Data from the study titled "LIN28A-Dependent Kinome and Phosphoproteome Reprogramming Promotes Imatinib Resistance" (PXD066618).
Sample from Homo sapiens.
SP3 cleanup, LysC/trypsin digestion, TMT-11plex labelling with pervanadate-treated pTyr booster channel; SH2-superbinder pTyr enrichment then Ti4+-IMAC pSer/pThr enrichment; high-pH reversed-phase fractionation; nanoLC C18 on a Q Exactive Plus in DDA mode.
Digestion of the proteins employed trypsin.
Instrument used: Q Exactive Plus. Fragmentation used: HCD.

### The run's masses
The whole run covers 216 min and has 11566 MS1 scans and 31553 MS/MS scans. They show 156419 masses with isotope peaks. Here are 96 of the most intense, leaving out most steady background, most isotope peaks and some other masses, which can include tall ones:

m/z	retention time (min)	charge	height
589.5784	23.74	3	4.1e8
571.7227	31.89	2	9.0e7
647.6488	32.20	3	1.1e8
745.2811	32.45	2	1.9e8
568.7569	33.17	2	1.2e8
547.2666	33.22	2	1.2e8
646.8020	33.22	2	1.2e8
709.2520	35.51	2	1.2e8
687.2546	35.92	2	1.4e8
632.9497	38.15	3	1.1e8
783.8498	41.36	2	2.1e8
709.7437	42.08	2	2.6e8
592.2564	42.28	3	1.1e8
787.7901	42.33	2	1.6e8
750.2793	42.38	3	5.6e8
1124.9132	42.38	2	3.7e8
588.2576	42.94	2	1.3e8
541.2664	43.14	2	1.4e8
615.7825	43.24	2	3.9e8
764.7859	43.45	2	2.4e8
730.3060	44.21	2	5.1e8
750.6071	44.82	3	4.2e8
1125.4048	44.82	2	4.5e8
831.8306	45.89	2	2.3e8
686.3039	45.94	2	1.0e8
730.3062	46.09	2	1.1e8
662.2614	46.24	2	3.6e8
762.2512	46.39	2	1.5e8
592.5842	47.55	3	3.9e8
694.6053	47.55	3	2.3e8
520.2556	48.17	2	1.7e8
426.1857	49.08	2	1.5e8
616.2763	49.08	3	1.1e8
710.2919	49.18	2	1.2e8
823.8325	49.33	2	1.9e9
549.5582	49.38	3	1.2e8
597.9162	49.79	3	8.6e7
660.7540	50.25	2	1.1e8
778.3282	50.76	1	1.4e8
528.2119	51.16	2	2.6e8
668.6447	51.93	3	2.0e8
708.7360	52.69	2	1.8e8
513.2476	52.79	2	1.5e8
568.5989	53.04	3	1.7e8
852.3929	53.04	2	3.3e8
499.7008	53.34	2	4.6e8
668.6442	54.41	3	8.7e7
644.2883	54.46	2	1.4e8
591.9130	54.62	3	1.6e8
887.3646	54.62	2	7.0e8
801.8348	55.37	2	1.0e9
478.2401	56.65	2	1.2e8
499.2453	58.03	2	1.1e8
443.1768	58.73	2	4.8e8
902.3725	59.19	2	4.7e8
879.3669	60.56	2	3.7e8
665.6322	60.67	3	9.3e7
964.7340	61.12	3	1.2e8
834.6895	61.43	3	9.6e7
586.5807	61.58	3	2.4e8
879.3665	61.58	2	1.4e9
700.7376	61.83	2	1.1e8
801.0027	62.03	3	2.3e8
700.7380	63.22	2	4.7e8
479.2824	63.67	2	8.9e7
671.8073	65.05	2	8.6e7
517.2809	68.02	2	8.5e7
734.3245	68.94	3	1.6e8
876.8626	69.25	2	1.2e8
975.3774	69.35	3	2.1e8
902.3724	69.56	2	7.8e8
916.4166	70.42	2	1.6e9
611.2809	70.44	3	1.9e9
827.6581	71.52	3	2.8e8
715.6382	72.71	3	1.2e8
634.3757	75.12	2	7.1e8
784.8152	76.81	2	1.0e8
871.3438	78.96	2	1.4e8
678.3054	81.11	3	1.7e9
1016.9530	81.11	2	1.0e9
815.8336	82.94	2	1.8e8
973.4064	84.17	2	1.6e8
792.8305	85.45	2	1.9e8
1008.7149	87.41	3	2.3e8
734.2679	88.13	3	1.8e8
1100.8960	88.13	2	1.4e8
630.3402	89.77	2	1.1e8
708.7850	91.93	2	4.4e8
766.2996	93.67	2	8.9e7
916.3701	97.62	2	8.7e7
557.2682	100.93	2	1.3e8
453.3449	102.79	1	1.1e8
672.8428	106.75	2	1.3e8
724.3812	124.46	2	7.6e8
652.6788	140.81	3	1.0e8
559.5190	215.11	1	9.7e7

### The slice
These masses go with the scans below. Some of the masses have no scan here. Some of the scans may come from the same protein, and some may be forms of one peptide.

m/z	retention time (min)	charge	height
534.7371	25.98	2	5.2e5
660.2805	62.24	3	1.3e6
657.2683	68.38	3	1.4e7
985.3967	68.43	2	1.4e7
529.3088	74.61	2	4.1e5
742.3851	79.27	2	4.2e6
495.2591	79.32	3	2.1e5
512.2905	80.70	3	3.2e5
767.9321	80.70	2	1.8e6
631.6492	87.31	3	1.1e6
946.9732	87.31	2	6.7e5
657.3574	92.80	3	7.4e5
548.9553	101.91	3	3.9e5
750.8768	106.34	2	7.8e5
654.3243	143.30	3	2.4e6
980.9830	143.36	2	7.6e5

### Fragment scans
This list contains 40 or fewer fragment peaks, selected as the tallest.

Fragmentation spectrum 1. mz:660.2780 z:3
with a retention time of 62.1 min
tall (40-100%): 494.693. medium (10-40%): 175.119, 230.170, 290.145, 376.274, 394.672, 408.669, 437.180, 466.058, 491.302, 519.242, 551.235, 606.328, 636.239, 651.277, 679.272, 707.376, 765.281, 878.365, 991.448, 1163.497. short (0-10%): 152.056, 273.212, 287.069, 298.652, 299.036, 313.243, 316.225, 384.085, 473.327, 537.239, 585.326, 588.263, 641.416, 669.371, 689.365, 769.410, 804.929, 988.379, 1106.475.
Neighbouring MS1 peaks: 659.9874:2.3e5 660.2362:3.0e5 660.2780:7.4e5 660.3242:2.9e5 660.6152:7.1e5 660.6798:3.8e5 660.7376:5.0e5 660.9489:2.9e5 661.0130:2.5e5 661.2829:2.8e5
What it could be:
1. [+229.1629]-EC[+57.0215]C[+57.0215]HGDLLEC[+57.0215]ADDR [secure]
Annotated peaks: b6++ = 494.69, y2+ = 290.15, y1+ = 175.12, whole tag = 230.17, b3+ = 679.27, y6+ = 765.28, y7+ = 878.37, a3+ = 651.28, b5++ = 437.18, y10+ = 1163.50, y5+ = 636.24, y8+ = 991.45, b4++ = 408.67, b7++ = 551.24, b2+ = 519.24, b6+ = 988.38, y9+ = 1106.48

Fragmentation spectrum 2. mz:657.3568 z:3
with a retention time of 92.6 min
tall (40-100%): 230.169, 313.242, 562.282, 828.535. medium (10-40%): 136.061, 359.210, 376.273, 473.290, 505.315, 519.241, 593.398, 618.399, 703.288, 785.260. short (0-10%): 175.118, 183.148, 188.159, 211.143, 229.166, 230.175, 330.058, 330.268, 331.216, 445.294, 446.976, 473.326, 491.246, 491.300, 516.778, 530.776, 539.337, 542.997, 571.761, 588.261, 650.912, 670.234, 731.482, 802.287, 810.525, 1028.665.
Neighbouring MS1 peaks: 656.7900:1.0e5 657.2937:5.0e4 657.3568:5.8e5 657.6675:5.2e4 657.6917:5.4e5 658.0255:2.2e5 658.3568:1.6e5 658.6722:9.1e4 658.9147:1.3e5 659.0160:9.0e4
What it could be:
1. [+229.1629]-EC[+57.0215]C[+47.9847]DK[+229.1629]PLLEK[+229.1629] [probable]
Annotated peaks: whole tag = 230.17, y5+ = 828.54, b2+ = 519.24, y1+ = 376.27, b4+ = 785.26, y6++ = 593.40, b1+ = 359.21, y2+ = 505.32, y3+ = 618.40, DK[+229.1629] internal = 473.29, y7++ = 650.91, y4+ = 731.48, a2+ = 491.25, DK[+229.1629]-CO internal = 445.29, PL internal = 211.14, a1+ = 331.22, PL-CO internal = 183.15, b3+ = 670.23, b5++ = 571.76, y5-H2O+ = 810.53

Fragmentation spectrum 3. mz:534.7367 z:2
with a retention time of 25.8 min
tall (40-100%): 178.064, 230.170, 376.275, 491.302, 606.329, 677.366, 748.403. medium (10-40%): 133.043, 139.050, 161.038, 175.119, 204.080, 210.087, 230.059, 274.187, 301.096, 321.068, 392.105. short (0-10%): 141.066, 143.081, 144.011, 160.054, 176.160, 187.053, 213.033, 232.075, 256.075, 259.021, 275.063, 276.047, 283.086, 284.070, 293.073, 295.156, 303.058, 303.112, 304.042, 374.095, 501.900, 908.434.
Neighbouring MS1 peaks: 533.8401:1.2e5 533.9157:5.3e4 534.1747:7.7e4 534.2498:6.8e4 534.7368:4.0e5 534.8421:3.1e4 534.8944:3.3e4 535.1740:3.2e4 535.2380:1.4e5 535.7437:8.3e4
What it could be:
1. C[+57.0215]C[+57.0215]AADDK[+229.1629] [secure]
Annotated peaks: y1+ = 376.28, y5+ = 748.40, y4+ = 677.37, y2+ = 491.30, y3+ = 606.33, whole tag = 230.17, b2+ = 321.07, a1+ = 133.04, b3+ = 392.11, C[+57.0215]A-CO internal = 204.08, a2+ = 293.07, C[+57.0215]A internal = 232.08, C[+57.0215]AA internal = 303.11, b2-H2O+ = 303.06, y6+ = 908.43, AA internal = 143.08, b3-H2O+ = 374.10

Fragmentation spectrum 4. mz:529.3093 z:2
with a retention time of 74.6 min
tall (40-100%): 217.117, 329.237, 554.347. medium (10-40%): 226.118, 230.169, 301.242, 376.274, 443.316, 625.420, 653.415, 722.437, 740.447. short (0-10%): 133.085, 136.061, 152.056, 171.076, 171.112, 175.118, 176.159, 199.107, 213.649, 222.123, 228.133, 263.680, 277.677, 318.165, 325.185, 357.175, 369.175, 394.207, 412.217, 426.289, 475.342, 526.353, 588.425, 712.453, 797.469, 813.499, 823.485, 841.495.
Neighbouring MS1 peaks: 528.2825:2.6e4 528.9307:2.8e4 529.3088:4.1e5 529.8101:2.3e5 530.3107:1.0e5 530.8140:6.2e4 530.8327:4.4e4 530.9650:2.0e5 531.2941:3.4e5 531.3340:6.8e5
What it could be:
1. [+229.1629]-VPQVSTPT [secure]
Annotated peaks: y2+ = 217.12, b1+ = 329.24, b3+ = 554.35, whole tag = 230.17, a1+ = 301.24, PQ internal = 226.12, b4+ = 653.42, b5+ = 740.45, b5-H2O+ = 722.44, a4+ = 625.42, PQV internal = 325.19, y2-H2O+ = 199.11, a3+ = 526.35, a6+ = 813.50, b6-H2O+ = 823.49, b6+ = 841.50, y3+ = 318.17, a5+ = 712.45, b2+ = 426.29, QV internal = 228.13, PQVS internal = 412.22

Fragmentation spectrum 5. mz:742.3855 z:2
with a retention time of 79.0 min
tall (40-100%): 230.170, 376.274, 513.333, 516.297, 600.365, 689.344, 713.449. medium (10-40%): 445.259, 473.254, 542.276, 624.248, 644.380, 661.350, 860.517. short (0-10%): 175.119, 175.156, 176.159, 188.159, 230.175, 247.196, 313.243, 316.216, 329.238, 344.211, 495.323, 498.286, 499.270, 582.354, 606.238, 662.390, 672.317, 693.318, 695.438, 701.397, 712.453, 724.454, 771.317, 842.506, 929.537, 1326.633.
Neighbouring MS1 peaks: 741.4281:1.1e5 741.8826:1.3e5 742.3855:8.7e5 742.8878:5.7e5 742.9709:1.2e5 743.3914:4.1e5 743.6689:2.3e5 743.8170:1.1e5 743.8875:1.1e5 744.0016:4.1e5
What it could be:
1. [+229.1629]-NEC[+47.9847]FLSHK[+229.1629] [probable]
Annotated peaks: y3+ = 600.37, y1+ = 376.27, y2+ = 513.33, y4+ = 713.45, whole tag = 230.17, y5+ = 860.52, b2+ = 473.25, b3+ = 624.25, a2+ = 445.26, b1+ = 344.21, b4+ = 771.32, y3-H2O+ = 582.35, y4-H2O+ = 695.44, y5-H2O+ = 842.51, y2-H2O+ = 495.32, b3-H2O+ = 606.24, a1+ = 316.22

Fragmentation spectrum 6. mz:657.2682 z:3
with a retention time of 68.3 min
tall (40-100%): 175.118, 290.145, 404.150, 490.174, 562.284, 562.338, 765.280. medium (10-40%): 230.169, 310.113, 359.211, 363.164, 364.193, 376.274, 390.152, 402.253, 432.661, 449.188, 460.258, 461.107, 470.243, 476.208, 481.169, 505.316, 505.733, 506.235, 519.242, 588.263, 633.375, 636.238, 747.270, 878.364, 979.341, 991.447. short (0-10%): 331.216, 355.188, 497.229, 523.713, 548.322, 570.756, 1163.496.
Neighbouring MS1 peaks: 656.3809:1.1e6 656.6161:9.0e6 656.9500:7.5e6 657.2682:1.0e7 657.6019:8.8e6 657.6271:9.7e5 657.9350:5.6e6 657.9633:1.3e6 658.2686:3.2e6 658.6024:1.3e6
Relative to scan 1, this peptide measures about 9.03 Da lighter. The peaks in common include that scan's b2+, y1+, y2+, y5+, y6+, y7+, y8+ and y10+. Shifted by that mass, divided by the ion's charge: that scan's b4++ to 404.15, b5++ to 432.66, b6+ to 979.34, b6++ to 490.17.
What it could be:
1. [+229.1629]-EC[+57.0215]C[+47.9847]HGDLLEC[+57.0215]ADDR [probable]
Annotated peaks: b6++ = 490.17, y2+ = 290.15, b4++ = 404.15, y6+ = 765.28, y1+ = 175.12, b6+ = 979.34, y7+ = 878.36, y5+ = 636.24, b2+ = 519.24, b1+ = 359.21, whole tag = 230.17, b5++ = 432.66, y8+ = 991.45, C[+47.9847]HGD internal = 461.11, y6-H2O+ = 747.27, b6-H2O++ = 481.17, y4+ = 476.21, y5-NH3++ = 310.11, y10+ = 1163.50, a1+ = 331.22

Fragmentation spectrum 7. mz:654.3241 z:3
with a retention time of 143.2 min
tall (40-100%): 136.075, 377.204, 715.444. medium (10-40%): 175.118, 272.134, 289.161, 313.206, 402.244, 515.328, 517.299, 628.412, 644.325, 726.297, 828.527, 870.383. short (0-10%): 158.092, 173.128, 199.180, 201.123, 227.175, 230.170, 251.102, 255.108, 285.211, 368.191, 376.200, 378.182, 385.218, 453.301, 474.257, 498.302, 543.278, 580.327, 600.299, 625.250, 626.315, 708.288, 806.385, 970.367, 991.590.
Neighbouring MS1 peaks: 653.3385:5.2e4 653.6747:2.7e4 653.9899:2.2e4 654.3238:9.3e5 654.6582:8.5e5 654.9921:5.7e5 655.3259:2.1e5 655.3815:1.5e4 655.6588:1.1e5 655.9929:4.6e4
What it could be:
1. [+229.1629]-M[+15.9949]PC[+47.9847]TEDYLSLILNR [probable]
Annotated peaks: b1+ = 377.20, y6+ = 715.44, Y immonium = 136.08, y4+ = 515.33, y3+ = 402.24, y5+ = 628.41, y7+ = 828.53, y1+ = 175.12, y2-NH3+ = 272.13, y2+ = 289.16, b4+ = 726.30, LS internal = 201.12, LS-CO internal = 173.13, b6+ = 970.37, y3-NH3+ = 385.22, whole tag = 230.17, LI-CO internal = 199.18, b2+ = 474.26, b4-H2O+ = 708.29, y1-NH3+ = 158.09, y8+ = 991.59, LI internal = 227.18, b3+ = 625.25, y4-NH3+ = 498.30

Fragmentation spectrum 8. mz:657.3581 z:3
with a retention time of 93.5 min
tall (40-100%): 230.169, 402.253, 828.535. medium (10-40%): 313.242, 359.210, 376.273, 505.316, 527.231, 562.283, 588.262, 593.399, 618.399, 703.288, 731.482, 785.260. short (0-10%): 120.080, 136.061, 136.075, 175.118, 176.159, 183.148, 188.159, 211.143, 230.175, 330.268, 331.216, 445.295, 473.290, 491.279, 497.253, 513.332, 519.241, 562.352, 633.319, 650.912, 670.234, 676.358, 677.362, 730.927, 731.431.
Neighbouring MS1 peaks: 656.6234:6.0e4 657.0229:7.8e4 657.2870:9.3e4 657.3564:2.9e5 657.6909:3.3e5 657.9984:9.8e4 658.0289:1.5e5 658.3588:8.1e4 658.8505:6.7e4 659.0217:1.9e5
Same precursor as scan 2. A modification may sit on another residue here, which would move the fragments between the two sites. The peaks in common include scan 2's b4+, y1+, y2+, y3+, y4+, y5+, y6++ and y7++.
What it could be:
1. [+229.1629]-EC[+47.9847]C[+57.0215]DK[+229.1629]PLLEK[+229.1629] [probable]
Annotated peaks: whole tag = 230.17, y5+ = 828.54, y1+ = 376.27, b1+ = 359.21, y2+ = 505.32, y3+ = 618.40, y4+ = 731.48, y6++ = 593.40, b4+ = 785.26, a1+ = 331.22, C[+57.0215]DK[+229.1629] internal = 633.32, y7++ = 650.91, y8++ iso1 = 731.43, y8++ = 730.93, b3+ = 670.23

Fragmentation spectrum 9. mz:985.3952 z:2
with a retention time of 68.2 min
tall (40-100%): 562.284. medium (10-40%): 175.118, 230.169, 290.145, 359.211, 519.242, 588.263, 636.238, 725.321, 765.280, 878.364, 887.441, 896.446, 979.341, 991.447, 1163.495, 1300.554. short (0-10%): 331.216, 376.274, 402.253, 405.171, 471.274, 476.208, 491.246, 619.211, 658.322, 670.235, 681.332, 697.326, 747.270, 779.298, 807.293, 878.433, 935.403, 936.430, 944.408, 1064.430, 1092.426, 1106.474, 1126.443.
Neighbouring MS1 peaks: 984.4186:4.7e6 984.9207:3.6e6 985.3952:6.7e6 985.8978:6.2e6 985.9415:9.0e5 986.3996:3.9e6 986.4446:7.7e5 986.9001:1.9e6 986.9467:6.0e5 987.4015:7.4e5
The same neutral mass as scan 6, at another charge and at about the same time. The peaks in common include scan 6's y1+, y2+, y4+, y5+, y6+, y7+, y8+ and y10+.
What it could be:
1. [+229.1629]-EC[+57.0215]C[+47.9847]HGDLLEC[+57.0215]ADDR [probable]
Annotated peaks: y2+ = 290.15, y10+ = 1163.50, y11+ = 1300.55, y1+ = 175.12, b2+ = 519.24, y8+ = 991.45, b6+ = 979.34, y5+ = 636.24, y6+ = 765.28, b1+ = 359.21, y7+ = 878.36, whole tag = 230.17, a2+ = 491.25, b3+ = 670.24, a4+ = 779.30, y9+ = 1106.47, b7+ = 1092.43, b4+ = 807.29, a1+ = 331.22, y4+ = 476.21, y3+ = 405.17, a7+ = 1064.43, y6-H2O+ = 747.27, y5-NH3+ = 619.21

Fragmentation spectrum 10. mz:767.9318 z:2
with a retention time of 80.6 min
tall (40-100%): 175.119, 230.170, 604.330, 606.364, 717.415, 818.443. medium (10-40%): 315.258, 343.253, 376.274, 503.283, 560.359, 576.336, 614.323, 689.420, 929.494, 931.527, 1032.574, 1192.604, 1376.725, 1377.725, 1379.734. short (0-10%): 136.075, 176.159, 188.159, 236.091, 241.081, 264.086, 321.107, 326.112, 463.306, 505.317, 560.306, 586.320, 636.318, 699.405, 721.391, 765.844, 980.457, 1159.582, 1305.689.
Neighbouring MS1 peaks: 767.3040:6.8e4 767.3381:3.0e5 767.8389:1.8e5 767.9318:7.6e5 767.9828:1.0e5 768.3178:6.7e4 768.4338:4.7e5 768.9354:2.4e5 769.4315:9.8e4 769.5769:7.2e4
What it could be:
1. [+229.1629]-IC[+57.0215]TLPDTEK[+229.1629] [secure]
Annotated peaks: y5+ = 818.44, whole tag = 230.17, b4+ = 717.42, y3+ = 606.36, b3+ = 604.33, y1+ = 376.27, b6+ = 929.49, b2+ = 503.28, a1+ = 315.26, y8+ = 1192.60, b1+ = 343.25, a4+ = 689.42, y6+ = 931.53, a3+ = 576.34, y7+ = 1032.57, y2+ = 505.32, b8+ = 1159.58, b4-H2O+ = 699.41, y4+ = 721.39, b3-H2O+ = 586.32

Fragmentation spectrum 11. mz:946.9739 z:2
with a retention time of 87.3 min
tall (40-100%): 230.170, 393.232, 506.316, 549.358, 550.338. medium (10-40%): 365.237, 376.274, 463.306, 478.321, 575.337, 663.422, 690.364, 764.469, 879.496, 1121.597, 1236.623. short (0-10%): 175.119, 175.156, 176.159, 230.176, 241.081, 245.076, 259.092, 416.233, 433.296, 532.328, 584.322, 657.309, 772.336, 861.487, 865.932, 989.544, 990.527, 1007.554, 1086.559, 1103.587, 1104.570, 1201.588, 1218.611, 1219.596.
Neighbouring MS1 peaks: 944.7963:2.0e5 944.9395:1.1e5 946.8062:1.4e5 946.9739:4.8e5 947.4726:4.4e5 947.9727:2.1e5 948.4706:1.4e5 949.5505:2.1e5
What it could be:
1. [+229.1629]-YIC[+47.9847]DNQDTISSK[+229.1629] [probable]
Annotated peaks: b2+ = 506.32, b1+ = 393.23, y3+ = 550.34, whole tag = 230.17, y5+ = 764.47, a2+ = 478.32, y2+ = 463.31, y6+ = 879.50, y1+ = 376.27, y8+ = 1121.60, y9+ = 1236.62, a1+ = 365.24, y4+ = 663.42, b4+ = 772.34, y7+ = 1007.55, y9-NH3+ = 1219.60, y8-NH3+ = 1104.57, y7-NH3+ = 990.53, y8-H2O+ = 1103.59, y9-H2O+ = 1218.61, y3-H2O+ = 532.33, y6-H2O+ = 861.49, y7-H2O+ = 989.54, b3+ = 657.31

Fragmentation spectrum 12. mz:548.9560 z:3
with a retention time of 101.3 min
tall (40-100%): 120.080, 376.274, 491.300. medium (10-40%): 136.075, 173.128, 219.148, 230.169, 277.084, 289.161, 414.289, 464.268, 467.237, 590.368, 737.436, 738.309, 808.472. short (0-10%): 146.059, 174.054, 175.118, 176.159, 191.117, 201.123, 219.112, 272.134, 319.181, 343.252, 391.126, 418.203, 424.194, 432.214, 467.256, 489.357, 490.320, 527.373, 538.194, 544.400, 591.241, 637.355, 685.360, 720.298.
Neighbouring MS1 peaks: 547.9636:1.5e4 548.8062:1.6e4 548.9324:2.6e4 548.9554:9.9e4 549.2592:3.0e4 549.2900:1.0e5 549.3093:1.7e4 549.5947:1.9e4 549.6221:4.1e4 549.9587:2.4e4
What it could be:
1. TVM[+15.9949]ENFVAFVDK[+229.1629] [secure]
Annotated peaks: F immonium = 120.08, y1+ = 376.27, y2+ = 491.30, whole tag = 230.17, y3+ = 590.37, y4+ = 737.44, y5+ = 808.47, M[+15.9949]E internal = 277.08, a2+ = 173.13, b6+ = 738.31, M[+15.9949]EN internal = 391.13, b6-H2O+ = 720.30, AF-CO internal = 191.12, b5+ = 591.24, M[+15.9949]ENF internal = 538.19, b2+ = 201.12, AF internal = 219.11

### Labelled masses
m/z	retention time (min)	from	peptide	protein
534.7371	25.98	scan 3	C[+57.0215]C[+57.0215]AADDK[+229.1629]	ALB of Bos taurus, a contaminant
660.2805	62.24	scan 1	[+229.1629]-EC[+57.0215]C[+57.0215]HGDLLEC[+57.0215]ADDR	ALB of Bos taurus, a contaminant
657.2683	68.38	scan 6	[+229.1629]-EC[+57.0215]C[+47.9847]HGDLLEC[+57.0215]ADDR	ALB of Bos taurus, a contaminant
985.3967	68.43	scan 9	[+229.1629]-EC[+57.0215]C[+47.9847]HGDLLEC[+57.0215]ADDR	ALB of Bos taurus, a contaminant
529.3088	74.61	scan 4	[+229.1629]-VPQVSTPT	ALB of Bos taurus, a contaminant
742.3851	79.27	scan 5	[+229.1629]-NEC[+47.9847]FLSHK[+229.1629]	ALB of Bos taurus, a contaminant
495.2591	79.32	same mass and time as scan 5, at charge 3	[+229.1629]-NEC[+47.9847]FLSHK[+229.1629]	ALB of Bos taurus, a contaminant
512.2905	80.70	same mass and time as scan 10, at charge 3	[+229.1629]-IC[+57.0215]TLPDTEK[+229.1629]	ALB of Bos taurus, a contaminant
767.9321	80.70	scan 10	[+229.1629]-IC[+57.0215]TLPDTEK[+229.1629]	ALB of Bos taurus, a contaminant
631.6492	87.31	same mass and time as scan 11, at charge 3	[+229.1629]-YIC[+47.9847]DNQDTISSK[+229.1629]	ALB of Bos taurus, a contaminant
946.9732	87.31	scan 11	[+229.1629]-YIC[+47.9847]DNQDTISSK[+229.1629]	ALB of Bos taurus, a contaminant
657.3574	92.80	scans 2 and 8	[+229.1629]-EC[+57.0215]C[+47.9847]DK[+229.1629]PLLEK[+229.1629]	ALB of Bos taurus, a contaminant
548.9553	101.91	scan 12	TVM[+15.9949]ENFVAFVDK[+229.1629]	ALB of Bos taurus, a contaminant
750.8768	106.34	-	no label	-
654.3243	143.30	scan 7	[+229.1629]-M[+15.9949]PC[+47.9847]TEDYLSLILNR	ALB of Bos taurus, a contaminant
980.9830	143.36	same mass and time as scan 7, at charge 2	[+229.1629]-M[+15.9949]PC[+47.9847]TEDYLSLILNR	ALB of Bos taurus, a contaminant

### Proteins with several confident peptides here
- Scans 1, 2, 3, 4, 5, 6, 7, 8, 9, 10, 11 and 12: 9 peptides of Albumin (ALB, P02769, Bos taurus), a common contaminant. These scans cover residues 123-130, 267-280, 286-297, 300-309, 438-445, 469-482, 536-544 and 569-587 of its 607 residues.